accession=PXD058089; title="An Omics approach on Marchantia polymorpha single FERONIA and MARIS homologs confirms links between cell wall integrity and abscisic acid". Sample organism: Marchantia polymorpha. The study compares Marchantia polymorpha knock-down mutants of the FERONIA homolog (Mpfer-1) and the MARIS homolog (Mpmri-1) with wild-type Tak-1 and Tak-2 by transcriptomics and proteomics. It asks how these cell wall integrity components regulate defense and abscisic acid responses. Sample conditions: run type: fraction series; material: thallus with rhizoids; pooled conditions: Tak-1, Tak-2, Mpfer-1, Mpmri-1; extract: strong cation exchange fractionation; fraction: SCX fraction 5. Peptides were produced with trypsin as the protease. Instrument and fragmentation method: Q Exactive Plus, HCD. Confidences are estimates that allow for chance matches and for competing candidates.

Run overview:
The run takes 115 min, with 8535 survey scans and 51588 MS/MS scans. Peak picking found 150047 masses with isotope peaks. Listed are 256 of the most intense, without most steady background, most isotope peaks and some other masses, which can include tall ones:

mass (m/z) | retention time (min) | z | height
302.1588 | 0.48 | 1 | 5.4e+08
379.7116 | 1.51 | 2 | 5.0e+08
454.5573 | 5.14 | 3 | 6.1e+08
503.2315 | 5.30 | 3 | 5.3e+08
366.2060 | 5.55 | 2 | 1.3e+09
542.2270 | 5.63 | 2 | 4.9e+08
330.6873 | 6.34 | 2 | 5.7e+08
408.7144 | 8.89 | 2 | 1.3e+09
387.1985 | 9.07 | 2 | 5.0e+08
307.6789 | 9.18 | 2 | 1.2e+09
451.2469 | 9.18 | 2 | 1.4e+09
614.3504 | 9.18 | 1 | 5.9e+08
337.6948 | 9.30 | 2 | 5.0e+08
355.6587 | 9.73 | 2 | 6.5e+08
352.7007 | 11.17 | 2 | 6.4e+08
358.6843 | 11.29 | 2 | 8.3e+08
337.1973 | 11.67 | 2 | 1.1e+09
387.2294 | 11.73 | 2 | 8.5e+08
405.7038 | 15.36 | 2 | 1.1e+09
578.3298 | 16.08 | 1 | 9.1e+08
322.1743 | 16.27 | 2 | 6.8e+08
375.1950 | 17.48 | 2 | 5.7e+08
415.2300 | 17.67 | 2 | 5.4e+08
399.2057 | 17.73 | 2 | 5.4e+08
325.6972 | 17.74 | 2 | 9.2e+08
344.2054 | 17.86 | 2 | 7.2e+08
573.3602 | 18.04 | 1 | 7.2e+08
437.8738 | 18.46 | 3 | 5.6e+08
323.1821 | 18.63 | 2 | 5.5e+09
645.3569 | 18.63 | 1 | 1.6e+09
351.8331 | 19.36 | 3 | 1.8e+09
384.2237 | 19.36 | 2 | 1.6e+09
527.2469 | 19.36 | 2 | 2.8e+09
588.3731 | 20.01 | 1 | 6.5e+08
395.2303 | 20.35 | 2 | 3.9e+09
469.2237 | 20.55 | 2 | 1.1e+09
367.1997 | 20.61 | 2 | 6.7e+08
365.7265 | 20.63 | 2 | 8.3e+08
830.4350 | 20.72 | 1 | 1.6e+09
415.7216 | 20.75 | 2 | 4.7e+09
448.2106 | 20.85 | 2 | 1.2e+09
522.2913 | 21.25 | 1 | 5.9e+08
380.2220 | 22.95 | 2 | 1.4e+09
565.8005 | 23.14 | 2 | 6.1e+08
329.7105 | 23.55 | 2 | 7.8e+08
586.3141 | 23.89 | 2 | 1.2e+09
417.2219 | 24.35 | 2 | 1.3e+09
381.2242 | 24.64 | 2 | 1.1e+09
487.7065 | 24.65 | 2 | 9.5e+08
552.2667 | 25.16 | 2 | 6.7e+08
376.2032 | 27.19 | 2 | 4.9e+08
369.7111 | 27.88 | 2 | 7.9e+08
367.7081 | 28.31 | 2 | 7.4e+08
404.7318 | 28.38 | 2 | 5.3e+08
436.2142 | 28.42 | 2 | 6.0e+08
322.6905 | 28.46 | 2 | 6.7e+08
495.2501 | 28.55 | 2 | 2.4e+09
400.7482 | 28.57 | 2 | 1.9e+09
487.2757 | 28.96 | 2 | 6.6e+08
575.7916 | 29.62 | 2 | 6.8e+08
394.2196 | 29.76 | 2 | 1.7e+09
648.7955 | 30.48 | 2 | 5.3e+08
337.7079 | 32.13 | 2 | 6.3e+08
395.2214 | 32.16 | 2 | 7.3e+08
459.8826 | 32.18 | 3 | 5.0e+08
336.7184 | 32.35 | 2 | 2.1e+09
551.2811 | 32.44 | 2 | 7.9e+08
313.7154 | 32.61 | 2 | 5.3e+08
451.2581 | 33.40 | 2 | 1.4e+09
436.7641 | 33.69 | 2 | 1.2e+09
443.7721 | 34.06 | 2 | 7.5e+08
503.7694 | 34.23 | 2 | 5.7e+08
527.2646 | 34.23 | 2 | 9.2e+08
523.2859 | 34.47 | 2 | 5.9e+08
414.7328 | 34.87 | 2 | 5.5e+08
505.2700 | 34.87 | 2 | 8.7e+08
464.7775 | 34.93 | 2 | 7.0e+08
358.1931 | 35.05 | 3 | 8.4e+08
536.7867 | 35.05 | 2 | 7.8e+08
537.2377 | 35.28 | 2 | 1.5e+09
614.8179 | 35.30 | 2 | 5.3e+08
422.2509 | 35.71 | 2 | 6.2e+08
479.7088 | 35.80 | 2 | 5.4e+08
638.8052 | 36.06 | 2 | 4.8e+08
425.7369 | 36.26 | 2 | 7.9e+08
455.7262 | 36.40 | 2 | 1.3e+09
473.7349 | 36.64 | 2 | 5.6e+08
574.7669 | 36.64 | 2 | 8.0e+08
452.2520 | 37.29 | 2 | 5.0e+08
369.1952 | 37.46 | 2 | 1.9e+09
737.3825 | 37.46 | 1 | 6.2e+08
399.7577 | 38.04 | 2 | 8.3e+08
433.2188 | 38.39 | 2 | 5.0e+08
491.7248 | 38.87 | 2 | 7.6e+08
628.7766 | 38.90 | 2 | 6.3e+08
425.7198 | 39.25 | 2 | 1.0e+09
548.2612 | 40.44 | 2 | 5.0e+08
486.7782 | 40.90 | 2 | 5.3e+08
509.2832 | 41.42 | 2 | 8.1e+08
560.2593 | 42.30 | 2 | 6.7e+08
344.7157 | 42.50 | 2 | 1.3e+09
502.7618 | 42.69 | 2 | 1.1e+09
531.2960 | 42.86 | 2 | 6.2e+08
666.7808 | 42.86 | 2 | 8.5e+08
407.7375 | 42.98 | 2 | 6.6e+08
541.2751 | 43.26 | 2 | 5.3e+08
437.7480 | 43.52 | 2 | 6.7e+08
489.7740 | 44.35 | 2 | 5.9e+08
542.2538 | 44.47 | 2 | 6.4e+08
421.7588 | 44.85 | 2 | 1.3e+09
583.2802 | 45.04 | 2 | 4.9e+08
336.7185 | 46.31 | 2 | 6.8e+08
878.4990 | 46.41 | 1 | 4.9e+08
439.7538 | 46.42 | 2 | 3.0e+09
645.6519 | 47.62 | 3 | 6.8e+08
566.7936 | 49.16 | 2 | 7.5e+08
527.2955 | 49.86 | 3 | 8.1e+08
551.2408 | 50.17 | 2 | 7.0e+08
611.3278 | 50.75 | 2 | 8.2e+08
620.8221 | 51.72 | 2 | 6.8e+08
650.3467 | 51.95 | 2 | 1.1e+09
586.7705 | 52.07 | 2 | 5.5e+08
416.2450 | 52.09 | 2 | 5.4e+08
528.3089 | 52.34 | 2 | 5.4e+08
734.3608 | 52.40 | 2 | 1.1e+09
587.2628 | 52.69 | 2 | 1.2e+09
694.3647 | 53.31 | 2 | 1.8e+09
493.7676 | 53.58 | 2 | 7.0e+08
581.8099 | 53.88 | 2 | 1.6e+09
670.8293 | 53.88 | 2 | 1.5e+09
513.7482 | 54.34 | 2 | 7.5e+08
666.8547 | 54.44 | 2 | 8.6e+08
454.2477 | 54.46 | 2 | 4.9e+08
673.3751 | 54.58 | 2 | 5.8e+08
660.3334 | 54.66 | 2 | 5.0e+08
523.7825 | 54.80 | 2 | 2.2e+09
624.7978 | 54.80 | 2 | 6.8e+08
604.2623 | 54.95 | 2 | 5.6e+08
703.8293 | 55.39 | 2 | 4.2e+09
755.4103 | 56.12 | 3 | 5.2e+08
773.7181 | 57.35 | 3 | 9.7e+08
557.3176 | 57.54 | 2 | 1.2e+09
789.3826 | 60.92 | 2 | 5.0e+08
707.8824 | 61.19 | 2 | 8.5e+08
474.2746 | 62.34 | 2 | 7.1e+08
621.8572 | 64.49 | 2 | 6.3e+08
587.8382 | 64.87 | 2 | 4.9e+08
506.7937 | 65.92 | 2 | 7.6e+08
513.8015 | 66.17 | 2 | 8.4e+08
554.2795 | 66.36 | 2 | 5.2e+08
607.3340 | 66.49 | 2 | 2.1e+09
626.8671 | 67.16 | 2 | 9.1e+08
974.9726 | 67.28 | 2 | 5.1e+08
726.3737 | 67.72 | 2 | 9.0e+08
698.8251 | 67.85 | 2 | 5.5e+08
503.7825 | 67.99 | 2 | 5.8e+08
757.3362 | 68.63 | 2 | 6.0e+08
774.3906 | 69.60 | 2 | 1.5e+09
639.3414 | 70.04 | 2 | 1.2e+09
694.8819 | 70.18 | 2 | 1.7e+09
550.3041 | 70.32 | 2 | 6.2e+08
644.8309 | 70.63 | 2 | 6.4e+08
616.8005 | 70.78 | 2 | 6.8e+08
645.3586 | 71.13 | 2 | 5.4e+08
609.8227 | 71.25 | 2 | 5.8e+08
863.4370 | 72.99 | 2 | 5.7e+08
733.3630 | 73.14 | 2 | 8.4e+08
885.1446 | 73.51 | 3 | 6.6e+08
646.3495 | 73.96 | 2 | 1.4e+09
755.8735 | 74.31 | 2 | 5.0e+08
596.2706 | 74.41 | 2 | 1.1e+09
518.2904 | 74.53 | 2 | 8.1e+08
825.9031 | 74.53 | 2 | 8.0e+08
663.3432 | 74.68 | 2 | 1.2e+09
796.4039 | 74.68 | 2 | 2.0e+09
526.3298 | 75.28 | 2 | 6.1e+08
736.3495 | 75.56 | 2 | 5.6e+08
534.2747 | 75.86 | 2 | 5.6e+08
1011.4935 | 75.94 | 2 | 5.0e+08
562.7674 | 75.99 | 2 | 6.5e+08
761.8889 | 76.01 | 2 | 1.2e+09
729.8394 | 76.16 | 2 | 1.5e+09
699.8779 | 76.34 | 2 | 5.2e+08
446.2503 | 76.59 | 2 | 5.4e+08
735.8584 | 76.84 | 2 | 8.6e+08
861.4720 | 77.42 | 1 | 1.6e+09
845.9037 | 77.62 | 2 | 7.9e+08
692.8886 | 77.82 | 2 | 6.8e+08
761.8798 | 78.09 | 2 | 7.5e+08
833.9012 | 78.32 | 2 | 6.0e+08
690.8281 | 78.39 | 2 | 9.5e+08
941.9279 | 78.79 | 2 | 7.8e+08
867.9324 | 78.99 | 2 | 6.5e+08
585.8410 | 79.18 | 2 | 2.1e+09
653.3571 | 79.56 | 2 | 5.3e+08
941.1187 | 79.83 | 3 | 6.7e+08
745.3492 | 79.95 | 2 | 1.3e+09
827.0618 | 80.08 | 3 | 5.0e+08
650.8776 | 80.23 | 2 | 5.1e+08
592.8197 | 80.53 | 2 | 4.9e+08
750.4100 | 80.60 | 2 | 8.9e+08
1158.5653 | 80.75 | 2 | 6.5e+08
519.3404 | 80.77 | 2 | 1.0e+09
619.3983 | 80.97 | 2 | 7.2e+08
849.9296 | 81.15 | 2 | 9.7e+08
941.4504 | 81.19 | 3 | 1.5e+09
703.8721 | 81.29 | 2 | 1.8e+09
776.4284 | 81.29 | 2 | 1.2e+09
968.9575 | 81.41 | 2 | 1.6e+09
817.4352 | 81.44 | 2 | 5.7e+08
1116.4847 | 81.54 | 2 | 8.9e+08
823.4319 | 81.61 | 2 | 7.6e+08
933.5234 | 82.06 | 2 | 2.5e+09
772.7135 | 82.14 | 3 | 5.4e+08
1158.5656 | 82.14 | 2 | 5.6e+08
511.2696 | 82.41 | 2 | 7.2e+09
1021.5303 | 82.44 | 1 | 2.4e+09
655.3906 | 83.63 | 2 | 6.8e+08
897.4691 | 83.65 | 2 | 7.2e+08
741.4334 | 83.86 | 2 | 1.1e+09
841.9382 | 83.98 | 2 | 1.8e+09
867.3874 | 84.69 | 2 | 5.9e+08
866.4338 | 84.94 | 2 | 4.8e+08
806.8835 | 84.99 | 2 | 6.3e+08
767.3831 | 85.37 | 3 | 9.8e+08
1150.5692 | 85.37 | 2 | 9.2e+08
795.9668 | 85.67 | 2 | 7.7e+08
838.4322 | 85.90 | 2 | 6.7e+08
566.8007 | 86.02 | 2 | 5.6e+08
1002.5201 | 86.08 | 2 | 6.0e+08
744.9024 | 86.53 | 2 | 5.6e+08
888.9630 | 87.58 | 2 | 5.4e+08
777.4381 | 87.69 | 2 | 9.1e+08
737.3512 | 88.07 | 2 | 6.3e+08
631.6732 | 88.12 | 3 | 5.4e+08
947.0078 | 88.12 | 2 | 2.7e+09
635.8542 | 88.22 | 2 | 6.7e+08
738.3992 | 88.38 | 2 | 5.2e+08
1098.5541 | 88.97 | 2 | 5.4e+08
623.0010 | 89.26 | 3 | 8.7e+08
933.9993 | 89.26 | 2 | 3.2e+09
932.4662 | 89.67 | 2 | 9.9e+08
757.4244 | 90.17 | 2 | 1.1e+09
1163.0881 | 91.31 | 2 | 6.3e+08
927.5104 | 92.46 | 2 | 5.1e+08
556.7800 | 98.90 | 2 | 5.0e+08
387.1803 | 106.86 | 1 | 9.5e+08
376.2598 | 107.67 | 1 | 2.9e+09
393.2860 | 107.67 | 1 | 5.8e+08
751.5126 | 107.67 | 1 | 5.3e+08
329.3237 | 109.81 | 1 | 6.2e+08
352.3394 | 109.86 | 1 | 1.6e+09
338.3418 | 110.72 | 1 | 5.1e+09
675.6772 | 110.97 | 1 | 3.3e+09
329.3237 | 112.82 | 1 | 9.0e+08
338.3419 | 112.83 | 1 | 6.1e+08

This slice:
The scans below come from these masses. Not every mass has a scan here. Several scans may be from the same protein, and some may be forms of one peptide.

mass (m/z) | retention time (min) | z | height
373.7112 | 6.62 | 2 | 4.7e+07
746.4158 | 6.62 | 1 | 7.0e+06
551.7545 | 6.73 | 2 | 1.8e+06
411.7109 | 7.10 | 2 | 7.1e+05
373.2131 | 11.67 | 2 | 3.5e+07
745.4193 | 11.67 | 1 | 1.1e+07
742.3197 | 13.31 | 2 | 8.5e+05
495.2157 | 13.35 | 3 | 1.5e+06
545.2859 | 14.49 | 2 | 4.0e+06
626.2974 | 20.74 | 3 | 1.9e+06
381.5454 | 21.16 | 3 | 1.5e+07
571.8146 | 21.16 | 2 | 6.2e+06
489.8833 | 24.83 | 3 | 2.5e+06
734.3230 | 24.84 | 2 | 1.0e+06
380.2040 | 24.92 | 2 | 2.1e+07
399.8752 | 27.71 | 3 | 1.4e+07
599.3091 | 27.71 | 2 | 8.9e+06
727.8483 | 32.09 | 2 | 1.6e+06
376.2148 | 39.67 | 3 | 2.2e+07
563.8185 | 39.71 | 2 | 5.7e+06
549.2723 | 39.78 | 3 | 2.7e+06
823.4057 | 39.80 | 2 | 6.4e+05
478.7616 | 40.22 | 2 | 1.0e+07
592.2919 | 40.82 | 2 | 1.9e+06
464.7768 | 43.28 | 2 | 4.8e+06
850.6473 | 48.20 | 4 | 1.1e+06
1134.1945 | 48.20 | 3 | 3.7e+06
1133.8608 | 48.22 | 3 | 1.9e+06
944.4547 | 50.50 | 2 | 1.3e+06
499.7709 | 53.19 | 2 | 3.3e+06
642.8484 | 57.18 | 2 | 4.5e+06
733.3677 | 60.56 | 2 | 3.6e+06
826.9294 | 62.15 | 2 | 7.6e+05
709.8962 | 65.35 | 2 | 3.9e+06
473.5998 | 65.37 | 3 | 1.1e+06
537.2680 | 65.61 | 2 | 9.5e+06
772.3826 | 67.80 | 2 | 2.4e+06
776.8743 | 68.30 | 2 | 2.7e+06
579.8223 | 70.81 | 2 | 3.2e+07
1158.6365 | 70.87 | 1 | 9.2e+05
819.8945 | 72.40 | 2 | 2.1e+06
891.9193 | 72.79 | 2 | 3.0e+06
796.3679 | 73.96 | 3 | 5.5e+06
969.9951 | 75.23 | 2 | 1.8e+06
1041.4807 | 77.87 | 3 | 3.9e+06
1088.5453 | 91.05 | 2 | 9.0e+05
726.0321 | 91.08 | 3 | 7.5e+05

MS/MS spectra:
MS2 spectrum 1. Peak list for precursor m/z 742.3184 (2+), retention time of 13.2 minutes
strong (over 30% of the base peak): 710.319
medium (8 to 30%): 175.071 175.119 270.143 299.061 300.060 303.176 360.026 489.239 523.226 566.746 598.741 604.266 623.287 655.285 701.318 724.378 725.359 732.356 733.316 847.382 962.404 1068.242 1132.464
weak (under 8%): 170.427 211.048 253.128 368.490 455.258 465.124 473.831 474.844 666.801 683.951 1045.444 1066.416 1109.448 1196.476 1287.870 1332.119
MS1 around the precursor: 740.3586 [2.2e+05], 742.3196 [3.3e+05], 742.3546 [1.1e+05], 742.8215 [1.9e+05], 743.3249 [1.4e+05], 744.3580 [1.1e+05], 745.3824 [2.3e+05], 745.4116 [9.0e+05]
Proposed peptide: SSLSM[+15.9949]DDKDGEGAR (99%)
From: mitogen-activated protein kinase kinase (Mp_1g20240, A0AAF6AS73)
Ion assignments: y1+ 175.119, y3+ 303.176, y5+ 489.239, y6+ 604.266, y7+ 732.356, y8+ 847.382, y9+ 962.404, y10+ 1109.448, y11+ 1196.476, y11++ 598.741, y12++ 655.285, b2+ 175.071, y10-CH4SO+ 1045.444, y11-CH4SO++ 566.746, y12-CH4SO++ 623.287, b3-H2O+ 270.143, precursor-CH4SO++ 710.319, precursor-H2O++ 733.316, int. SM[+15.9949]DD 465.124

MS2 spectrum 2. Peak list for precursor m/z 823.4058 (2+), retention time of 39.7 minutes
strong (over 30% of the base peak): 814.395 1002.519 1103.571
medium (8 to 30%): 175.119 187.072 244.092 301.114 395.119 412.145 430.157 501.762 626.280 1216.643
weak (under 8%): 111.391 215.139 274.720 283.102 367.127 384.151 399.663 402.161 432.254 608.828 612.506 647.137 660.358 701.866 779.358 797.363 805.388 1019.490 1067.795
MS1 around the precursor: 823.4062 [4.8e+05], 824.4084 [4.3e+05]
Proposed peptide: ENGEITPSSAIDKER (99%)
From: UPF3 domain-containing protein (AXG93_620s1130, A0A176VTS4)
Ion assignments: y1+ 175.119, y3+ 432.254, y5+ 660.358, y9+ 1002.519, y9++ 501.762, y10+ 1103.571, y11+ 1216.643, y11++ 608.828, y13++ 701.866, b2+ 244.092, b3+ 301.114, b4+ 430.157, b3-H2O+ 283.102, b4-H2O+ 412.145, b6-H2O+ 626.280, a4+ 402.161, precursor-H2O++ 814.395, int. GE 187.072, int. IT 215.139

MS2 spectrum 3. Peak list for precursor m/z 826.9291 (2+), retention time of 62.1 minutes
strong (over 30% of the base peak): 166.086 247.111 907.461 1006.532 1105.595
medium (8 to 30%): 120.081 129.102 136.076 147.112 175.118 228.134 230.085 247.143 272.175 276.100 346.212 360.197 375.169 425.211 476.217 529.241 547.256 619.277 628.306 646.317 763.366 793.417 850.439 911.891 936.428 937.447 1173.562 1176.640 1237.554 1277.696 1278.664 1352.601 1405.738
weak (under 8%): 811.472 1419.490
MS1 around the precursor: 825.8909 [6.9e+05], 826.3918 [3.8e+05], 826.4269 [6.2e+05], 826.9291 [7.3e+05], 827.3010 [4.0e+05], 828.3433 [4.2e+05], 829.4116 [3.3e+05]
Proposed peptide: VM[+15.9949]QTAVVGGPTGLSYR as its M+1 isotope (99%)
From: Protein kinase domain-containing protein (AXG93_773s1210, A0A176WBX1)
Ion assignments: y1+ 175.118, y3+ 425.211, y7+ 793.417, y8+ 850.439, y9+ 907.461, y10+ 1006.532, y11+ 1105.595, y12+ 1176.640, y13+ 1277.696, y14+ 1405.738, b2+ 247.111, b3+ 375.169, b4+ 476.217, b5+ 547.256, b6+ 646.317, b5-H2O+ 529.241, b6-H2O+ 628.306, int. M[+15.9949]Q 276.100, Y immonium 136.076

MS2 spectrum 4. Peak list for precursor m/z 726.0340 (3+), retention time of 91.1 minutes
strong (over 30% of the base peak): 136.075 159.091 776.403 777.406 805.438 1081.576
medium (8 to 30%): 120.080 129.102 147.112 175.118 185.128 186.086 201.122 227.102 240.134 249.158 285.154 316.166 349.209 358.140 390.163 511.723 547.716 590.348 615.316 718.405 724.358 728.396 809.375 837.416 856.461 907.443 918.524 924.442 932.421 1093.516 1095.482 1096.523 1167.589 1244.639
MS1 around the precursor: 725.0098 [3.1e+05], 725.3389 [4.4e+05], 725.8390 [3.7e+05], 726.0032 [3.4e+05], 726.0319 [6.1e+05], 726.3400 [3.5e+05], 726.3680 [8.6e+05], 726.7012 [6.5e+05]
Proposed peptide: GTVGYLDPEYYISQQLTTK (90%)
From: Protein kinase domain-containing protein (AXG93_773s1210, A0A176WBX1)
Ion assignments: y1+ 147.112, y3+ 349.209, y5+ 590.348, y6+ 718.405, y7+ 805.438, y8+ 918.524, y9+ 1081.576, y10+ 1244.639, b9+ 932.421, b10+ 1095.482, y1-H2O+ 129.102, b3-H2O+ 240.134, int. TV 201.122, int. PE 227.102, int. PEY 390.163, Y immonium 136.075

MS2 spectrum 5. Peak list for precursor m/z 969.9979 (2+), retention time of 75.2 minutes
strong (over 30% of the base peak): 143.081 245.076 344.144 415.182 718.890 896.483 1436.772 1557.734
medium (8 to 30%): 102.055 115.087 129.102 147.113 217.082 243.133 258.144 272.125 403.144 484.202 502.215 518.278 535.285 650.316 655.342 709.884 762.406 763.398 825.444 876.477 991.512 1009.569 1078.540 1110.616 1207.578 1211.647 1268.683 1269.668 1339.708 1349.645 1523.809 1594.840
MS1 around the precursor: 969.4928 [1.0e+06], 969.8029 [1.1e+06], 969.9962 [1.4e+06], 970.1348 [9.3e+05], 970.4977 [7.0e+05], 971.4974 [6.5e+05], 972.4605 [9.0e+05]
Proposed peptide: none found

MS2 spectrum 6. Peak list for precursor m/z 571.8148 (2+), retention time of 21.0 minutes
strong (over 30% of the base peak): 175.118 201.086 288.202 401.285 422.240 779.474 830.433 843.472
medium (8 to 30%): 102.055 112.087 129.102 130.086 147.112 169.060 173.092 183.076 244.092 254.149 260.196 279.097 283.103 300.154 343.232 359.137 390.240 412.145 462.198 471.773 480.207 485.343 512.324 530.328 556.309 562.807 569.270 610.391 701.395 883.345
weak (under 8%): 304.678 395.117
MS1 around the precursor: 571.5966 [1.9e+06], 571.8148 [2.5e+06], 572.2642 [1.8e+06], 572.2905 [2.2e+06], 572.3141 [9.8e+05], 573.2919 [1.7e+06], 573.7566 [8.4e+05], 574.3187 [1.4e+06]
Proposed peptide: EAVPNM[+15.9949]PIKK (90%)
From: Large ribosomal subunit protein uL14c (rpl14, P06381)
Ion assignments: y1+ 147.112, y4+ 485.343, y7+ 843.472, y7++ 422.240, y8++ 471.773, b2+ 201.086, b3+ 300.154, y1-H2O+ 129.102, y1-NH3+ 130.086, y7-CH4SO+ 779.474, y7-CH4SO++ 390.240, b2-H2O+ 183.076, a1+ 102.055, a2+ 173.092, precursor-H2O++ 562.807, int. PNM[+15.9949] 359.137, int. PNM[+15.9949]PI 569.270

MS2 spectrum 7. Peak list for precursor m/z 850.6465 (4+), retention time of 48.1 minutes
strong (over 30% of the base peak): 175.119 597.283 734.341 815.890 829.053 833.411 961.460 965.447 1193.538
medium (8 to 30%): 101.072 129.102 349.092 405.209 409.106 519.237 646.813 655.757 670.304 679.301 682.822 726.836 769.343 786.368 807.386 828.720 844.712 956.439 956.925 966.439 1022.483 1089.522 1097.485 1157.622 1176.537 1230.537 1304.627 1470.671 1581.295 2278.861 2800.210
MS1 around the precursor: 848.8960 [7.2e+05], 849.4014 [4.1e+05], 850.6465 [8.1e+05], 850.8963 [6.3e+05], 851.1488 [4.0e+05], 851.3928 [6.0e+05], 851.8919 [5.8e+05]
Proposed peptide: EHTSSVQQSASSQLPSDPQTQSQQVSNQTER (90%)
From: UPF3 domain-containing protein (AXG93_620s1130, A0A176VTS4)
Ion assignments: y1+ 175.119, y3+ 405.209, y6+ 734.341, y7+ 833.411, y8+ 961.460, y9+ 1089.522, y11+ 1304.627, y14++ 815.890, y17++ 965.447, b7+ 769.343, b13++ 679.301, b14+ 1470.671, y14-NH3++ 807.386, y17-H2O++ 956.439, y17-NH3++ 956.925, b9-H2O+ 966.439, b10-H2O++ 519.237, b13-H2O++ 670.304, b14-H2O++ 726.836, Q immonium 101.072

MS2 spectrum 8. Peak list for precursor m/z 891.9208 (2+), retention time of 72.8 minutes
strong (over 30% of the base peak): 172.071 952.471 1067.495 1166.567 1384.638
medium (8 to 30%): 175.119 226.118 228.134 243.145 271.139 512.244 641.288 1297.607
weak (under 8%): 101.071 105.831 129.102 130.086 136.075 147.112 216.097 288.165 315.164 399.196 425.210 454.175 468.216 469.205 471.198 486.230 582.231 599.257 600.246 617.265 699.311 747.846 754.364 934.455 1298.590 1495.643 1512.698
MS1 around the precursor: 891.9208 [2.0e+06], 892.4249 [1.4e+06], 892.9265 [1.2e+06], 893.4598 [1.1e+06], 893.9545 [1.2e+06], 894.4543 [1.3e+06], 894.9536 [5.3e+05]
Proposed peptide: GNVQSMVDPTLESSYR (99%)
From: Protein kinase domain-containing protein (AXG93_773s1210, A0A176WBX1)
Ion assignments: y1+ 175.119, y3+ 425.210, y4+ 512.244, y5+ 641.288, y6+ 754.364, y8+ 952.471, y9+ 1067.495, y10+ 1166.567, y11+ 1297.607, y12+ 1384.638, y13+ 1512.698, b2+ 172.071, b3+ 271.139, b4+ 399.196, b5+ 486.230, b6+ 617.265, y8-H2O+ 934.455, y13-H2O++ 747.846, b5-H2O+ 468.216, b5-NH3+ 469.205, b6-H2O+ 599.257, b6-NH3+ 600.246, b7-NH3+ 699.311, a3+ 243.145, int. QS 216.097, int. VQ 228.134, int. VQS 315.164, Q immonium 101.071, Y immonium 136.075

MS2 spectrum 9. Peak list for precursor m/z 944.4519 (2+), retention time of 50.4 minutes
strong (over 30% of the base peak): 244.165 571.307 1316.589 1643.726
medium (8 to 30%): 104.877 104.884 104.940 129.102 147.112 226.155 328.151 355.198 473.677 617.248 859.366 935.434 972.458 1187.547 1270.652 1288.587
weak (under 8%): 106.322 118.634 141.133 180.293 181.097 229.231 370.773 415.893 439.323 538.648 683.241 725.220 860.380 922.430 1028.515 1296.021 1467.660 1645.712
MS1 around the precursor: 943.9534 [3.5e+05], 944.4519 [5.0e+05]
Proposed peptide: RDTEDIELGSAEPTEPK as its M+1 isotope (90%)
From: Uncharacterized protein (AXG93_3049s1000, A0A176VI04)
Ion assignments: y1+ 147.112, y2+ 244.165, y5+ 571.307, y10+ 1028.515, y12+ 1270.652, b5+ 617.248, b7+ 859.366, b8+ 972.458, b11+ 1187.547, b12+ 1316.589, b15+ 1643.726, y1-H2O+ 129.102, y2-H2O+ 226.155, y3-H2O+ 355.198, a12+ 1288.587, precursor-NH3++ 935.434, int. EPT 328.151

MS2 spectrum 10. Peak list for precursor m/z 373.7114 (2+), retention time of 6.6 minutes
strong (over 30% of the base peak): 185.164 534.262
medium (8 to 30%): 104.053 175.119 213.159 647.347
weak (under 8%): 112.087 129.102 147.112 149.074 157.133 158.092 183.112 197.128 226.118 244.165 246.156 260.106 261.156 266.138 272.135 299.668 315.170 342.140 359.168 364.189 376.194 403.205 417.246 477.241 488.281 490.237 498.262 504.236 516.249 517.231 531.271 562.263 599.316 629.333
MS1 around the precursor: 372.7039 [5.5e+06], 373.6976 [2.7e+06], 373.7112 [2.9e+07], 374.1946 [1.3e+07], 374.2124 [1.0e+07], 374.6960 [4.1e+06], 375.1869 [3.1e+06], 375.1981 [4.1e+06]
Proposed peptide: VIGTSNR (99%)
From: Large ribosomal subunit protein uL14c (rpl14, P06381)
Ion assignments: y1+ 175.119, y3+ 376.194, y4+ 477.241, y5+ 534.262, y6+ 647.347, b2+ 213.159, y1-NH3+ 158.092, y2-NH3+ 272.135, y3-NH3+ 359.168, y5-H2O+ 516.249, y5-NH3+ 517.231, y6-H2O+ 629.333, y6-H2O++ 315.170, a2+ 185.164, R-NH3 immonium 112.087

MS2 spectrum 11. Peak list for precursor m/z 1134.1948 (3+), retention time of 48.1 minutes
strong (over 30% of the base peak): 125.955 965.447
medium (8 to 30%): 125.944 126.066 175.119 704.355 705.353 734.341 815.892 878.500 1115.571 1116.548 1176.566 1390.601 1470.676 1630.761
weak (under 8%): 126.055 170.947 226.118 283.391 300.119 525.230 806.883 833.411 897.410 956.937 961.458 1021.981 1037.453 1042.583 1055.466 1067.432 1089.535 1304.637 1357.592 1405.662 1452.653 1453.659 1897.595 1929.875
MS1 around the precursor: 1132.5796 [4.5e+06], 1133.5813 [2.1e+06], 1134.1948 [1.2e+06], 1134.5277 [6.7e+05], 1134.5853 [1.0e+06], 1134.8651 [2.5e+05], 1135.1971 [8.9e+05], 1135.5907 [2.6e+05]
Proposed peptide: EHTSSVQQSASSQLPSDPQTQSQQVSNQTER as its M+1 isotope (90%)
From: UPF3 domain-containing protein (AXG93_620s1130, A0A176VTS4)
Ion assignments: y1+ 175.119, y6+ 734.341, y7+ 833.411, y8+ 961.458, y9+ 1089.535, y10+ 1176.566, y11+ 1304.637, y12+ 1405.662, y14+ 1630.761, y14++ 815.892, y17+ 1929.875, y17++ 965.447, y18++ 1021.981, b8+ 897.410, b10+ 1055.466, b13+ 1357.592, b14+ 1470.676, y14-H2O++ 806.883, y17-NH3++ 956.937, b10-H2O+ 1037.453, b14-H2O+ 1452.653, b14-NH3+ 1453.659, int. PQ 226.118, int. PSD 300.119, int. PSDPQ 525.230

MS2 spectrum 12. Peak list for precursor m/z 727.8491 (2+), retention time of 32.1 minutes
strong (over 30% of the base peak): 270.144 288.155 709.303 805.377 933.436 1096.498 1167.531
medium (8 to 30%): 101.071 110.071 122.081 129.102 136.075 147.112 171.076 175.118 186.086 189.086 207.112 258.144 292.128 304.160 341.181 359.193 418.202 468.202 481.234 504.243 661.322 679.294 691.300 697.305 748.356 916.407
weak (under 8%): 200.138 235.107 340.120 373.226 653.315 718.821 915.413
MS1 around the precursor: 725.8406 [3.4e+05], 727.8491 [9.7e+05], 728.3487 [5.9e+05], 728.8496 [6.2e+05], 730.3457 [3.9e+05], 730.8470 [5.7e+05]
Proposed peptide: TSVAYQGSGSVEGGR (99%)
From: UPF3 domain-containing protein (AXG93_620s1130, A0A176VTS4)
Ion assignments: y1+ 175.118, y4+ 418.202, y7+ 661.322, y8+ 748.356, y9+ 805.377, y10+ 933.436, y11+ 1096.498, y12+ 1167.531, b2+ 189.086, b3+ 288.155, b4+ 359.193, y10-NH3+ 916.407, b2-H2O+ 171.076, b3-H2O+ 270.144, b4-H2O+ 341.181, b5-H2O+ 504.243, int. QG 186.086, int. AY-CO 207.112, int. AY 235.107, int. SVA 258.144, int. YQ 292.128, Q immonium 101.071, Y immonium 136.075

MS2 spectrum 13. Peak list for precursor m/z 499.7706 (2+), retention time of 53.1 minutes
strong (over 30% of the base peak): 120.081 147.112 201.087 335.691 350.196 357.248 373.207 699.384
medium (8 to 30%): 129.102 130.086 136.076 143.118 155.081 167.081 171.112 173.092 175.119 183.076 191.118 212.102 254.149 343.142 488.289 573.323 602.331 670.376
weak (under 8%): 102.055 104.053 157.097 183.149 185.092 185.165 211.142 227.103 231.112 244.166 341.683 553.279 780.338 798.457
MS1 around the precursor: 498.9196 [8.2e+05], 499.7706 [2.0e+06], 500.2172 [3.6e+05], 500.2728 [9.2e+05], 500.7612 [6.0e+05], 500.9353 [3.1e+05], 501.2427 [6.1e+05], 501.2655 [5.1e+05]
Relative to scan 6, the neutral mass is about 144.09 Da lighter. Shared peaks include scan 6's b2+ and y1+. Moved by the same mass, divided by the ion's charge: that scan's y7+ to 699.384 (y6+ here), y7++ to 350.196 (y6++ here).
Proposed peptide: EAVPNMPIK (99%)
From: Large ribosomal subunit protein uL14c (rpl14, P06381)
Ion assignments: y1+ 147.112, y3+ 357.248, y4+ 488.289, y5+ 602.331, y6+ 699.384, y6++ 350.196, y7+ 798.457, b2+ 201.087, y1-H2O+ 129.102, y1-NH3+ 130.086, y6-NH3++ 341.683, b2-H2O+ 183.076, a1+ 102.055, a2+ 173.092, int. AV-CO 143.118, int. AV 171.112, int. PI-CO 183.149, int. PI 211.142, int. PN 212.102, int. PNM 343.142, int. PNMPI 553.279, M immonium 104.053

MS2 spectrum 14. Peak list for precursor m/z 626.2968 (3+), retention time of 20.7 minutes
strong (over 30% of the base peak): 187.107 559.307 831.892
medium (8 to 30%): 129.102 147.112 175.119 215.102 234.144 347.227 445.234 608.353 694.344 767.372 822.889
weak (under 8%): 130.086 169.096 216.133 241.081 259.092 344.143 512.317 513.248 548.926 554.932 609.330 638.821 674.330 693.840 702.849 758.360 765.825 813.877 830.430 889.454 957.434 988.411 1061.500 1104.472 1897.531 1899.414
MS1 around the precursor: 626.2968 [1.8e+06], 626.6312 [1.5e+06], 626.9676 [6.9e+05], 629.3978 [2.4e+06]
Proposed peptide: DVEEQSKGDSKDPDLSK (99%)
From: DUF7356 domain-containing protein (AXG93_2018s1540, A0A176WCZ7)
Ion assignments: y1+ 147.112, y2+ 234.144, y3+ 347.227, y5+ 559.307, y6+ 674.330, y8+ 889.454, y8++ 445.234, y10+ 1061.500, y12++ 638.821, y13++ 702.849, y14++ 767.372, y15++ 831.892, y15+++ 554.932, b2+ 215.102, b3+ 344.143, b9+ 988.411, b14++ 765.825, y1-H2O+ 129.102, y1-NH3+ 130.086, y2-H2O+ 216.133, y13-H2O++ 693.840, y13-NH3++ 694.344, y14-H2O++ 758.360, y15-H2O++ 822.889, a2+ 187.107, int. EE-H2O 241.081, int. EE 259.092

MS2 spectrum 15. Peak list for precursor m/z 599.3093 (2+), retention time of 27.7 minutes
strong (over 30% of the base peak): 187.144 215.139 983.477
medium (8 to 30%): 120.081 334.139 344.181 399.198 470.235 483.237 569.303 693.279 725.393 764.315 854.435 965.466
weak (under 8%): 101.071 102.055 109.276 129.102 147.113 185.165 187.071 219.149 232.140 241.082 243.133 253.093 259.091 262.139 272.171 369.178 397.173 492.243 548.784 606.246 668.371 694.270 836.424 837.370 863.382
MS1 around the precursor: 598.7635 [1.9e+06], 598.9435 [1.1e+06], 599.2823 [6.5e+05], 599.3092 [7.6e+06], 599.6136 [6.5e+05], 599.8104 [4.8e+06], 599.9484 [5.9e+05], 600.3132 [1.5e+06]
Proposed peptide: TLEEGVVAHDK (99%)
From: Uncharacterized protein (AXG93_1231s1150, A0A176VRQ0)
Ion assignments: y1+ 147.113, y2+ 262.139, y3+ 399.198, y4+ 470.235, y5+ 569.303, y6+ 668.371, y7+ 725.393, y8+ 854.435, y9+ 983.477, y9++ 492.243, y10++ 548.784, b2+ 215.139, b3+ 344.181, y1-H2O+ 129.102, y8-H2O+ 836.424, y9-H2O+ 965.466, y9-H2O++ 483.237, a2+ 187.144, int. EG 187.071, int. EE-H2O 241.082, int. LE 243.133, int. HD 253.093, int. EE 259.091, E immonium 102.055

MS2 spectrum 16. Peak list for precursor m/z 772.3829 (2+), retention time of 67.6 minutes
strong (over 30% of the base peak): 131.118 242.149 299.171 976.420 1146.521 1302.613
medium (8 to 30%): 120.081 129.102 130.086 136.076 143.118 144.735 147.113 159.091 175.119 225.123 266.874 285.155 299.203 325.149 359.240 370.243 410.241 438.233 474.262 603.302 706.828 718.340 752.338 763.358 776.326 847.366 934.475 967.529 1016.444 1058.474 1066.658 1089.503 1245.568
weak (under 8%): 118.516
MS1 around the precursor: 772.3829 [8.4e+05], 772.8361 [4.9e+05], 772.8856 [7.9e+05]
Proposed peptide: LQGVGLEEDEDLAR (99%)
From: Uncharacterized protein (AXG93_3049s1000, A0A176VI04)
Ion assignments: y1+ 175.119, y3+ 359.240, y4+ 474.262, y5+ 603.302, y6+ 718.340, y8+ 976.420, y9+ 1089.503, y10+ 1146.521, y12+ 1302.613, b2+ 242.149, b3+ 299.171, y13-H2O++ 706.828, b2-NH3+ 225.123, b5-NH3+ 438.233, int. QGV 285.155

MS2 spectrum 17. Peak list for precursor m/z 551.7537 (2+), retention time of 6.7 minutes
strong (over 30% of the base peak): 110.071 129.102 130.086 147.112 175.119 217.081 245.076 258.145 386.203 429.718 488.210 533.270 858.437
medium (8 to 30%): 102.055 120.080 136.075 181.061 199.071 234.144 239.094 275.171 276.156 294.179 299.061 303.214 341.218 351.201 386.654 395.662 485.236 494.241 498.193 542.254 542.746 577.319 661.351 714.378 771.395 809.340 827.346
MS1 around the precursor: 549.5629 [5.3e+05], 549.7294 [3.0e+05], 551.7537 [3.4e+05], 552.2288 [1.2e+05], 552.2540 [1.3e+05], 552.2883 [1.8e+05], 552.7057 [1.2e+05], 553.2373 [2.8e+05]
Proposed peptide: DESGHSTLEK (99%)
From: CobW C-terminal domain-containing protein (Mp_4g17700, A0AAF6BAY0)
Ion assignments: y1+ 147.112, y2+ 276.156, y5+ 577.319, y6+ 714.378, y7+ 771.395, y7++ 386.203, y8+ 858.437, y8++ 429.718, y9++ 494.241, b2+ 245.076, b8+ 827.346, y1-H2O+ 129.102, y1-NH3+ 130.086, y2-H2O+ 258.145, y9-H2O++ 485.236, b8-H2O+ 809.340, a2+ 217.081, precursor-H2O++ 542.746, E immonium 102.055, H immonium 110.071

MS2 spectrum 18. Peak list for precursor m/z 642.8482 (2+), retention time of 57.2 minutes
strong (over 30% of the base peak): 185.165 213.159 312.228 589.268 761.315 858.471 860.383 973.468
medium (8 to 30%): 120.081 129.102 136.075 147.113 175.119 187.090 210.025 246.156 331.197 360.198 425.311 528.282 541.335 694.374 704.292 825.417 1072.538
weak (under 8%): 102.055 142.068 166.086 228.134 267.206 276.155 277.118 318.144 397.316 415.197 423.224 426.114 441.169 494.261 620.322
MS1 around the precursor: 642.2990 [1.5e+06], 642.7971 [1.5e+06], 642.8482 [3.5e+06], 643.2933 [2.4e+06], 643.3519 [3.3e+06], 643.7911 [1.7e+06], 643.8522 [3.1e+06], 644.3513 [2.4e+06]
Proposed peptide: LVVIVGDGGDGAGR (99%)
From: Uncharacterized protein (AXG93_3049s1000, A0A176VI04)
Ion assignments: y1+ 175.119, y4+ 360.198, y7+ 589.268, y8+ 704.292, y9+ 761.315, y10+ 860.383, y11+ 973.468, y12+ 1072.538, b2+ 213.159, b3+ 312.228, b4+ 425.311, a2+ 185.165, a4+ 397.316

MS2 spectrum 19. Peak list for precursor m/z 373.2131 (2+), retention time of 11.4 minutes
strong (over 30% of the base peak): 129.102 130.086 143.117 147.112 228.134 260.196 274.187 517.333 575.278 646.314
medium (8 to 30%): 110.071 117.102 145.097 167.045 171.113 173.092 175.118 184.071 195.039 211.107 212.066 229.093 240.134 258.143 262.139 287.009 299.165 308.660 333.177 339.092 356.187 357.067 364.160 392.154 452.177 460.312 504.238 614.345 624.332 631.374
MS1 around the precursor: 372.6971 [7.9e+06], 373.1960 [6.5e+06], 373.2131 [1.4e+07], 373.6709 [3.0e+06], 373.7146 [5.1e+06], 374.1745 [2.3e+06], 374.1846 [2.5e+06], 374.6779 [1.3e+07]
Proposed peptide: NNGSIIK (99%)
From: Large ribosomal subunit protein uL14c (rpl14, P06381)
Ion assignments: y1+ 147.112, y2+ 260.196, y4+ 460.312, y5+ 517.333, y6+ 631.374, b2+ 229.093, y1-H2O+ 129.102, y1-NH3+ 130.086, y6-NH3+ 614.345, b2-NH3+ 212.066, int. GSI-H2O 240.134, int. GSI 258.143

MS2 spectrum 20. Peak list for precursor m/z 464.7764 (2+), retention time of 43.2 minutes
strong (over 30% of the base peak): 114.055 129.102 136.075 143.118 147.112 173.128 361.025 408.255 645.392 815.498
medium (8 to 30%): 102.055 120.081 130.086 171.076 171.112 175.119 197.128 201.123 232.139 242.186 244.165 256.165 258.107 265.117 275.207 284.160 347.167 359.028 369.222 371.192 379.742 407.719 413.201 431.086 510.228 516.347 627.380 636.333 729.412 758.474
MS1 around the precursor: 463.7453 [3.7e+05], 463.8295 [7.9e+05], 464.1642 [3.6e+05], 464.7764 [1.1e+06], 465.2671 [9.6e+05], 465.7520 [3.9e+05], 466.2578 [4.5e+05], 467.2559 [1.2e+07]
Proposed peptide: [+42.0106]-AGLEQLKK (99%)
From: mitogen-activated protein kinase kinase (Mp_1g20240, A0AAF6AS73)
Ion assignments: y1+ 147.112, y2+ 275.207, y4+ 516.347, y5+ 645.392, y6+ 758.474, y6++ 379.742, y7+ 815.498, y7++ 408.255, b1+ 114.055, b2+ 171.076, b3+ 284.160, b4+ 413.201, y1-H2O+ 129.102, y1-NH3+ 130.086, y5-H2O+ 627.380, b6-H2O+ 636.333, a3+ 256.165, int. GL-CO 143.118, int. GL 171.112, int. LK 242.186, int. EQ 258.107, int. LEQ 371.192, E immonium 102.055

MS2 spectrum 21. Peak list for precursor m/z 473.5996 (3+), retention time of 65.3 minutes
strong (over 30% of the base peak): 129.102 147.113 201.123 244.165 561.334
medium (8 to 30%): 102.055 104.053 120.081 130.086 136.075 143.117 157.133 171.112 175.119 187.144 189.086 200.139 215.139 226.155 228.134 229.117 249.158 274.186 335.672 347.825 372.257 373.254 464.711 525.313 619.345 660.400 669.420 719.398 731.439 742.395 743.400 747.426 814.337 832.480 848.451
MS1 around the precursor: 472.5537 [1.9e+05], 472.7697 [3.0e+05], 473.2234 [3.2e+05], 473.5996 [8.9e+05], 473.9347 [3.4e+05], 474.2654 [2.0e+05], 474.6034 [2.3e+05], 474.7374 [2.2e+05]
Proposed peptide: LTSEGVTAVSTVVR (99%)
From: Protein kinase domain-containing protein (AXG93_773s1210, A0A176WBX1)
Ion assignments: y1+ 175.119, y2+ 274.186, y3+ 373.254, y5+ 561.334, y6+ 660.400, y7+ 731.439, y8+ 832.480, b2+ 215.139, a2+ 187.144, E immonium 102.055

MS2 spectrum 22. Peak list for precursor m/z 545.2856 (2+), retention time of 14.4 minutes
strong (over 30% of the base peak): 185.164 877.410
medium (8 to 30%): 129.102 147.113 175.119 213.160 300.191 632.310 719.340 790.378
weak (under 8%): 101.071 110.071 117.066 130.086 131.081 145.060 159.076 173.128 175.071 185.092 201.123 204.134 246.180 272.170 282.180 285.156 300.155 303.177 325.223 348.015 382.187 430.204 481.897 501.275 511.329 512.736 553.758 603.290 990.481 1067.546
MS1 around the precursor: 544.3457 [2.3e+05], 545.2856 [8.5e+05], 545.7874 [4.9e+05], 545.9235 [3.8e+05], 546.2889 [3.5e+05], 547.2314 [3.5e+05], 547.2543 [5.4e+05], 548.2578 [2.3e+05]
Proposed peptide: VLSASSNQGAR (99%)
From: Protein kinase domain-containing protein (AXG93_773s1210, A0A176WBX1)
Ion assignments: y1+ 175.119, y3+ 303.177, y6+ 632.310, y7+ 719.340, y8+ 790.378, y9+ 877.410, b2+ 213.160, b3+ 300.191, y9-H2O++ 430.204, b3-H2O+ 282.180, a2+ 185.164, int. SA-CO 131.081, int. SA 159.076, int. LS-CO 173.128, int. SS 175.071, int. LS 201.123, Q immonium 101.071

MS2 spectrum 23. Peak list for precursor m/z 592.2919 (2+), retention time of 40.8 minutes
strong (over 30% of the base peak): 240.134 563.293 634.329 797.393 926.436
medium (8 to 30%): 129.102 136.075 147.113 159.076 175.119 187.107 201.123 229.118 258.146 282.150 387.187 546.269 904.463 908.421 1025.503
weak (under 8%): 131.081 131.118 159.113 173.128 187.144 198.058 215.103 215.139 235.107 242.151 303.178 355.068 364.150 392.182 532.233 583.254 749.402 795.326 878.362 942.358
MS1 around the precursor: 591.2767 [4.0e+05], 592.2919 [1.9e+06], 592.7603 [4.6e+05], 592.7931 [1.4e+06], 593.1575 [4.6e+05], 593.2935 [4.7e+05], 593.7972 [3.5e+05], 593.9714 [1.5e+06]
Proposed peptide: ASVEYAPYQR (99%)
From: UPF3 domain-containing protein (AXG93_620s1130, A0A176VTS4)
Ion assignments: y1+ 175.119, y2+ 303.178, y4+ 563.293, y5+ 634.329, y6+ 797.393, y7+ 926.436, y8+ 1025.503, b2+ 159.076, b3+ 258.146, b4+ 387.187, y4-NH3+ 546.269, y7-H2O+ 908.421, b3-H2O+ 240.134, a2+ 131.081, int. SV-CO 159.113, int. SV 187.107, int. VE-CO 201.123, int. VE 229.118, int. YA 235.107, int. EYA 364.150, int. VEY 392.182, Y immonium 136.075

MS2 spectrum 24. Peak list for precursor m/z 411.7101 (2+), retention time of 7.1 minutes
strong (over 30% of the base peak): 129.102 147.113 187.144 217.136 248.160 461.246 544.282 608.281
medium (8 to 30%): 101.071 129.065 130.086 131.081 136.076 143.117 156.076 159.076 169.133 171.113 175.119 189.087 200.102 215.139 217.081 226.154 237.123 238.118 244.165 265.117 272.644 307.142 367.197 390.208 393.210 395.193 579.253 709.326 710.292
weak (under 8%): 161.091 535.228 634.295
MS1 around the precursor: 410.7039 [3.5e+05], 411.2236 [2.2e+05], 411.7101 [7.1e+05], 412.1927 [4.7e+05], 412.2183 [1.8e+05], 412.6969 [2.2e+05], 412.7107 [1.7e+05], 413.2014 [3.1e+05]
Proposed peptide: TLM[+15.9949]ATNR (75%)
From: C2H2-type domain-containing protein (AXG93_509s1280, A0A176WC35), if the peptide is right
Ion assignments: y1+ 175.119, y3+ 390.208, y4+ 461.246, y5+ 608.281, b2+ 215.139, y5-CH4SO+ 544.282, a2+ 187.144

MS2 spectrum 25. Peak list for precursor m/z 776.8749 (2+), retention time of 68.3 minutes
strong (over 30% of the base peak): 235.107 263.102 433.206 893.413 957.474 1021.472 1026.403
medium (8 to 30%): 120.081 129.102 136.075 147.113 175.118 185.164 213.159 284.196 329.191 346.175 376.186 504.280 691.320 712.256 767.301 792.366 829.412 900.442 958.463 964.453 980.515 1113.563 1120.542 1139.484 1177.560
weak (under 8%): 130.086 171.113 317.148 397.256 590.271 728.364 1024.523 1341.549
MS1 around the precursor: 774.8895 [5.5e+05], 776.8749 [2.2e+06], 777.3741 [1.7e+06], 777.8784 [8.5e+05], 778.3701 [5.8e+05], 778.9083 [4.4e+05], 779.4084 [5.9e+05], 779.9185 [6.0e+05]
Proposed peptide: DFLGVGATTTNM[+15.9949]PGR (99%)
From: C2H2-type domain-containing protein (AXG93_509s1280, A0A176WC35)
Ion assignments: y1+ 175.118, y3+ 329.191, y5+ 590.271, y6+ 691.320, y7+ 792.366, y8+ 893.413, y9+ 964.453, y10+ 1021.472, y11+ 1120.542, y12+ 1177.560, b2+ 263.102, b3+ 376.186, b4+ 433.206, y7-CH4SO+ 728.364, y8-CH4SO+ 829.412, y10-CH4SO+ 957.474, y12-CH4SO+ 1113.563, a2+ 235.107, int. LG 171.113, F immonium 120.081

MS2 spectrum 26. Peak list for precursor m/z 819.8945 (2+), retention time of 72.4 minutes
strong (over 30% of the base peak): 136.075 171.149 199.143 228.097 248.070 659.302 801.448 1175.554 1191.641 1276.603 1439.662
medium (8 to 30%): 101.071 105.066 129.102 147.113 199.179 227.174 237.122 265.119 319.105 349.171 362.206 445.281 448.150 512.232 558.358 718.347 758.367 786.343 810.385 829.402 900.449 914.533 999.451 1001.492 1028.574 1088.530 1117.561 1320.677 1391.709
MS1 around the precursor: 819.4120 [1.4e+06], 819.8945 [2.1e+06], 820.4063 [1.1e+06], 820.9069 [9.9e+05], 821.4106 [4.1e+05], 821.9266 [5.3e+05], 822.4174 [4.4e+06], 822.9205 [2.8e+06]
Proposed peptide: SC[+57.0215]AEYNINELGLQK (99%)
From: mitogen-activated protein kinase kinase (Mp_1g20240, A0AAF6AS73)
Ion assignments: y1+ 147.113, y4+ 445.281, y5+ 558.358, y7+ 801.448, y8+ 914.533, y9+ 1028.574, y10+ 1191.641, y11+ 1320.677, y12+ 1391.709, b2+ 248.070, b3+ 319.105, b4+ 448.150, y1-H2O+ 129.102, Q immonium 101.071, Y immonium 136.075
Further peaks fit a co-eluting peptide: VVYTSSTAAVFYSDK, charge 2, m/z 819.41; its peaks: b2+ 199.143, y3+ 349.171, b3+ 362.206, y4+ 512.232, y5+ 659.302, y6+ 758.367, y7+ 829.402, y8+ 900.449, y9+ 1001.492, y10+ 1088.530, y11+ 1175.554, y12+ 1276.603, y13+ 1439.662

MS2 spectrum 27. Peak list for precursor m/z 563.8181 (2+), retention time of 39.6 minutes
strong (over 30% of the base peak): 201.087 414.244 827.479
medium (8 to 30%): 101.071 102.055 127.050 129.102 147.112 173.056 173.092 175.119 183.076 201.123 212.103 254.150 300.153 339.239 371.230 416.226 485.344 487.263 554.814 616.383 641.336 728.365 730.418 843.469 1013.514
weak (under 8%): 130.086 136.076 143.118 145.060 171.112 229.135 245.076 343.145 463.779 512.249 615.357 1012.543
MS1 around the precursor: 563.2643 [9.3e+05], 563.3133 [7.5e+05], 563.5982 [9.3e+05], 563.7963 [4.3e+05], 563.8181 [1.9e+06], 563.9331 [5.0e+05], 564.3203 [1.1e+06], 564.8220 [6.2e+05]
Compared with scan 6, this peptide measures about 15.99 Da lighter. Recurring here: scan 6's b2+, b3+, y1+ and y4+. Moved by the same mass, divided by the ion's charge: that scan's y7+ to 827.479, y7++ to 414.244, y8++ to 463.779.
Proposed peptide: EAVPNMPIKK (99%)
From: Large ribosomal subunit protein uL14c (rpl14, P06381)
Ion assignments: y1+ 147.112, y4+ 485.344, y5+ 616.383, y7+ 827.479, y7++ 414.244, y8++ 463.779, b2+ 201.087, b3+ 300.153, y1-H2O+ 129.102, y1-NH3+ 130.086, b2-H2O+ 183.076, a1+ 102.055, a2+ 173.092, precursor-H2O++ 554.814, int. AV-CO 143.118, int. AV 171.112, int. PN 212.103, int. PIK 339.239, int. PNM 343.145

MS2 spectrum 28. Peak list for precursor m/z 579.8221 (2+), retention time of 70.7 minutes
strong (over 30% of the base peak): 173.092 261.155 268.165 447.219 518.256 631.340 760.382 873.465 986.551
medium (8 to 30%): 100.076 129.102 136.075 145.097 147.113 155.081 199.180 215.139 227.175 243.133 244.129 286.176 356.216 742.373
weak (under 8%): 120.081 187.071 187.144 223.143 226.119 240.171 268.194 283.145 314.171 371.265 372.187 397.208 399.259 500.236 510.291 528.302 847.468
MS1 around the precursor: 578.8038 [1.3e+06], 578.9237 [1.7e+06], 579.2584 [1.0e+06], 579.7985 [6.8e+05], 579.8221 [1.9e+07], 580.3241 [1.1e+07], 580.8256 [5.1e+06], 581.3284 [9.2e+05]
Proposed peptide: ATLLELAGENK (99%)
From: Uncharacterized protein (AXG93_1231s1150, A0A176VRQ0)
Ion assignments: y1+ 147.113, y2+ 261.155, y4+ 447.219, y5+ 518.256, y6+ 631.340, y7+ 760.382, y8+ 873.465, y9+ 986.551, b2+ 173.092, b3+ 286.176, b4+ 399.259, b5+ 528.302, y1-H2O+ 129.102, y2-NH3+ 244.129, y3-H2O+ 372.187, y7-H2O+ 742.373, b2-H2O+ 155.081, b3-H2O+ 268.165, b5-H2O+ 510.291, a2+ 145.097, a4+ 371.265, int. GE 187.071, int. TL-CO 187.144, int. LL-CO 199.180, int. TL 215.139, int. LL 227.175, int. LE 243.133, int. ELA 314.171, int. LLE 356.216

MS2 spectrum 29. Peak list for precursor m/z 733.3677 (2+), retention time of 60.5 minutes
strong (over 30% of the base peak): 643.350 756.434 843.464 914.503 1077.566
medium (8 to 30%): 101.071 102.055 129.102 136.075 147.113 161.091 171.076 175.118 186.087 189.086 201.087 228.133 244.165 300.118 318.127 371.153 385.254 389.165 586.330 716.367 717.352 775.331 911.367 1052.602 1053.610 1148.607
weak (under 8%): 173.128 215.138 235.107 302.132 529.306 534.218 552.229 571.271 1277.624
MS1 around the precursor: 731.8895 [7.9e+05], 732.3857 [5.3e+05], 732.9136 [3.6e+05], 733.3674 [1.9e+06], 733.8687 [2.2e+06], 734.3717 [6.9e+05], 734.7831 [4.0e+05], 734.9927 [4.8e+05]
Proposed peptide: STEAYASIGGGSPLR (99%)
From: Ferrochelatase (Mp_7g00290, A0AAF6BUP1)
Ion assignments: y1+ 175.118, y3+ 385.254, y5+ 529.306, y6+ 586.330, y7+ 643.350, y8+ 756.434, y9+ 843.464, y10+ 914.503, y11+ 1077.566, y12+ 1148.607, b2+ 189.086, b3+ 318.127, b4+ 389.165, b5+ 552.229, b2-H2O+ 171.076, b3-H2O+ 300.118, b4-H2O+ 371.153, b5-H2O+ 534.218, a2+ 161.091, int. EA 201.087, int. IGG 228.133, int. AY 235.107, int. TEA 302.132, E immonium 102.055, Y immonium 136.075

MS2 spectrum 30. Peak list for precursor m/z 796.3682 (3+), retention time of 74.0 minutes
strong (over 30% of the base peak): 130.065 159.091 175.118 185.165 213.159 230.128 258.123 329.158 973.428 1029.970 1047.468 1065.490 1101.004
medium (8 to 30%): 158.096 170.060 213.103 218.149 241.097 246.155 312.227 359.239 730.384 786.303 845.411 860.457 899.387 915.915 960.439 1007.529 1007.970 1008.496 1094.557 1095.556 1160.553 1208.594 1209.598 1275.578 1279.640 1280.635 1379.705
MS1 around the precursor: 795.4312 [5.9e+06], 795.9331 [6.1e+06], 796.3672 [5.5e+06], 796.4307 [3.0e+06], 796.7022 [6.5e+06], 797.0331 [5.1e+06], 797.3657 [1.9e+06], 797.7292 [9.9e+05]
Proposed peptide: unassigned

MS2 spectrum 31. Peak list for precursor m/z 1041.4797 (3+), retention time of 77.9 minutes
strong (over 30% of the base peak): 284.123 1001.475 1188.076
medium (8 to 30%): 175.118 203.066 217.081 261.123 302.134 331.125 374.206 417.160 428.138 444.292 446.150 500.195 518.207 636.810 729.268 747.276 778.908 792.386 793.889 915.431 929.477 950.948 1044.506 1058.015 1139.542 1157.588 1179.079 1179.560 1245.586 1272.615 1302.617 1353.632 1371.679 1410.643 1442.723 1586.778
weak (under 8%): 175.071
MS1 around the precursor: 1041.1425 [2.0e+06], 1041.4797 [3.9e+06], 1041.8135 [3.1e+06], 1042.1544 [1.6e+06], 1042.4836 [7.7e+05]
Proposed peptide: DSVDTNDPYLTANEGSAVDLDSSSSHGLVR as its M+1 isotope (99%)
From: UPF3 domain-containing protein (AXG93_620s1130, A0A176VTS4)
Ion assignments: y1+ 175.118, y4+ 444.292, y9+ 929.477, y10+ 1044.506, y11+ 1157.588, y12+ 1272.615, y12++ 636.810, y13+ 1371.679, y14+ 1442.723, y16+ 1586.778, y16++ 793.889, y18++ 915.431, y19++ 950.948, y20++ 1001.475, y21++ 1058.015, y22++ 1139.542, y23++ 1188.076, y24++ 1245.586, y25++ 1302.617, y27++ 1410.643, b2+ 203.066, b3+ 302.134, b4+ 417.160, b5+ 518.207, b7+ 747.276, y23-NH3++ 1179.560, b3-H2O+ 284.123, b5-H2O+ 500.195, b7-H2O+ 729.268, a2+ 175.071, int. DT 217.081, int. PY 261.123, int. DTN 331.125, int. PYL 374.206, int. DTND 446.150

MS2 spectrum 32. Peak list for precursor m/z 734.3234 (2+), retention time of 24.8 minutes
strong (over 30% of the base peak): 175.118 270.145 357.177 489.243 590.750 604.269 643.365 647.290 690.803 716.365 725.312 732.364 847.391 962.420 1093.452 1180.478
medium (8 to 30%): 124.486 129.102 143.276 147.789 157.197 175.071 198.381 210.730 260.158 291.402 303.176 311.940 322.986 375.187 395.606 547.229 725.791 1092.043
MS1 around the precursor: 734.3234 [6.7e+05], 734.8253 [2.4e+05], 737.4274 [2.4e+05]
Against scan 1, the neutral mass is about 15.99 Da lighter. Shared peaks include that scan's b2+, y1+, y3+, y5+, y6+, y7+, y8+ and y9+. Moved by the same mass, divided by the ion's charge: scan 1's y10+ to 1093.452, y11+ to 1180.478, y11++ to 590.750, y12++ to 647.290.
Proposed peptide: SSLSMDDKDGEGAR (99%)
From: mitogen-activated protein kinase kinase (Mp_1g20240, A0AAF6AS73)
Ion assignments: y1+ 175.118, y3+ 303.176, y5+ 489.243, y6+ 604.269, y7+ 732.364, y8+ 847.391, y9+ 962.420, y10+ 1093.452, y10++ 547.229, y11+ 1180.478, y11++ 590.750, y12++ 647.290, y13++ 690.803, b2+ 175.071, b4+ 375.187, b3-H2O+ 270.145, b4-H2O+ 357.177, a3+ 260.158, precursor-H2O++ 725.312

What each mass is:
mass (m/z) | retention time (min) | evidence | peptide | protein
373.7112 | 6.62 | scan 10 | VIGTSNR | rpl14
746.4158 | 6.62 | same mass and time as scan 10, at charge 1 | VIGTSNR | rpl14
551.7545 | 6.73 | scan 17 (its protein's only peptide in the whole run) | DESGHSTLEK | CobW C-terminal domain-containing protein (A0AAF6BAY0) (rests on one peptide)
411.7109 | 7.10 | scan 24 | TLM[+15.9949]ATNR (uncertain) | C2H2-type domain-containing protein (A0A176WC35), if the peptide is right
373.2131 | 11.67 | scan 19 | NNGSIIK | rpl14
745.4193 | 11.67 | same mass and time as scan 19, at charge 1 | NNGSIIK | rpl14
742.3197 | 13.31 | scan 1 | SSLSM[+15.9949]DDKDGEGAR | mitogen-activated protein kinase kinase (A0AAF6AS73)
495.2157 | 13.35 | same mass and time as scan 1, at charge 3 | SSLSM[+15.9949]DDKDGEGAR | mitogen-activated protein kinase kinase (A0AAF6AS73)
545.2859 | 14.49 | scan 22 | VLSASSNQGAR | Protein kinase domain-containing protein (A0A176WBX1)
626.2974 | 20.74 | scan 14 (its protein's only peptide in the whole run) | DVEEQSKGDSKDPDLSK | DUF7356 domain-containing protein (A0A176WCZ7) (rests on one peptide)
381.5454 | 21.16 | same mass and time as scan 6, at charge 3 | EAVPNM[+15.9949]PIKK | rpl14
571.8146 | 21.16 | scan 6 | EAVPNM[+15.9949]PIKK | rpl14
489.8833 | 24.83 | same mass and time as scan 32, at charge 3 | SSLSMDDKDGEGAR | mitogen-activated protein kinase kinase (A0AAF6AS73)
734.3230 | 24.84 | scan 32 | SSLSMDDKDGEGAR | mitogen-activated protein kinase kinase (A0AAF6AS73)
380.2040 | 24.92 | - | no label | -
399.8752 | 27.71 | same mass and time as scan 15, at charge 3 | TLEEGVVAHDK | Uncharacterized protein (A0A176VRQ0)
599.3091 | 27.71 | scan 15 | TLEEGVVAHDK | Uncharacterized protein (A0A176VRQ0)
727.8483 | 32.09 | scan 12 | TSVAYQGSGSVEGGR | UPF3 domain-containing protein (A0A176VTS4)
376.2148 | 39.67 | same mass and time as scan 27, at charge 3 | EAVPNMPIKK | rpl14
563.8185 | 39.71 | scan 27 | EAVPNMPIKK | rpl14
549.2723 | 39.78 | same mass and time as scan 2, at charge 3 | ENGEITPSSAIDKER | UPF3 domain-containing protein (A0A176VTS4)
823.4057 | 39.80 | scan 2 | ENGEITPSSAIDKER | UPF3 domain-containing protein (A0A176VTS4)
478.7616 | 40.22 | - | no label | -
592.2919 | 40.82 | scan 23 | ASVEYAPYQR | UPF3 domain-containing protein (A0A176VTS4)
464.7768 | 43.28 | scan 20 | [+42.0106]-AGLEQLKK | mitogen-activated protein kinase kinase (A0AAF6AS73)
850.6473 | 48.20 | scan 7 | EHTSSVQQSASSQLPSDPQTQSQQVSNQTER | UPF3 domain-containing protein (A0A176VTS4)
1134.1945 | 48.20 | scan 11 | EHTSSVQQSASSQLPSDPQTQSQQVSNQTER as its M+1 isotope | UPF3 domain-containing protein (A0A176VTS4)
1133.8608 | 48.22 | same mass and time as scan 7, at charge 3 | EHTSSVQQSASSQLPSDPQTQSQQVSNQTER | UPF3 domain-containing protein (A0A176VTS4)
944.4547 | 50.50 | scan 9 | RDTEDIELGSAEPTEPK as its M+1 isotope | Uncharacterized protein (A0A176VI04)
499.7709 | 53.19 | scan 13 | EAVPNMPIK | rpl14
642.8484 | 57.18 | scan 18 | LVVIVGDGGDGAGR | Uncharacterized protein (A0A176VI04)
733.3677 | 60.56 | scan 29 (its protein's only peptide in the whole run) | STEAYASIGGGSPLR | Ferrochelatase (A0AAF6BUP1) (rests on one peptide)
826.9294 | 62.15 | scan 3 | VM[+15.9949]QTAVVGGPTGLSYR as its M+1 isotope | Protein kinase domain-containing protein (A0A176WBX1)
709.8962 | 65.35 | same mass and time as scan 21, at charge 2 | LTSEGVTAVSTVVR | Protein kinase domain-containing protein (A0A176WBX1)
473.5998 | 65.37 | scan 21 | LTSEGVTAVSTVVR | Protein kinase domain-containing protein (A0A176WBX1)
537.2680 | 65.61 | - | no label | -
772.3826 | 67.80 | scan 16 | LQGVGLEEDEDLAR | Uncharacterized protein (A0A176VI04)
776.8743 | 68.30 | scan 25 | DFLGVGATTTNM[+15.9949]PGR | C2H2-type domain-containing protein (A0A176WC35)
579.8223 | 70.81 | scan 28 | ATLLELAGENK | Uncharacterized protein (A0A176VRQ0)
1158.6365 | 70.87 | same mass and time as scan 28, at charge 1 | ATLLELAGENK | Uncharacterized protein (A0A176VRQ0)
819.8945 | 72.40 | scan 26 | SC[+57.0215]AEYNINELGLQK | mitogen-activated protein kinase kinase (A0AAF6AS73)
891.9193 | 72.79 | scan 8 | GNVQSMVDPTLESSYR | Protein kinase domain-containing protein (A0A176WBX1)
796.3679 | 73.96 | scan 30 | no label | -
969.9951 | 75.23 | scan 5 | no label | -
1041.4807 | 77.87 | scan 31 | DSVDTNDPYLTANEGSAVDLDSSSSHGLVR as its M+1 isotope | UPF3 domain-containing protein (A0A176VTS4)
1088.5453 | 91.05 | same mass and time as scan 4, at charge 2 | GTVGYLDPEYYISQQLTTK | Protein kinase domain-containing protein (A0A176WBX1)
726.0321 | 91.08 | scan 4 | GTVGYLDPEYYISQQLTTK | Protein kinase domain-containing protein (A0A176WBX1)

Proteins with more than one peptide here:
- Scans 1, 20, 26 and 32: 3 peptides of mitogen-activated protein kinase kinase (Mp_1g20240, A0AAF6AS73). These scans cover residues 2-9, 47-60 and 62-75 of its 518 residues.
- Scans 2, 7, 11, 12, 23 and 31: 5 peptides of UPF3 domain-containing protein (AXG93_620s1130, A0A176VTS4). These scans cover residues 223-232, 403-432, 551-581, 730-744 and 815-829 of its 1005 residues.
- Scans 3, 4, 8, 21 and 22: 5 peptides of Protein kinase domain-containing protein (AXG93_773s1210, A0A176WBX1). These scans cover residues 251-266, 637-647, 758-790 and 833-848 of its 1059 residues.
- Scans 6, 10, 13, 19 and 27: 4 peptides of Large ribosomal subunit protein uL14c (rpl14, P06381). These scans cover residues 24-30, 45-54 and 72-78 of its 122 residues.
- Scans 9, 16 and 18: 3 peptides of Uncharacterized protein (AXG93_3049s1000, A0A176VI04). These scans cover residues 17-33, 199-212 and 235-248 of its 276 residues.
- Scans 15 and 28: 2 peptides of Uncharacterized protein (AXG93_1231s1150, A0A176VRQ0). These scans cover residues 205-215 and 238-248 of its 289 residues.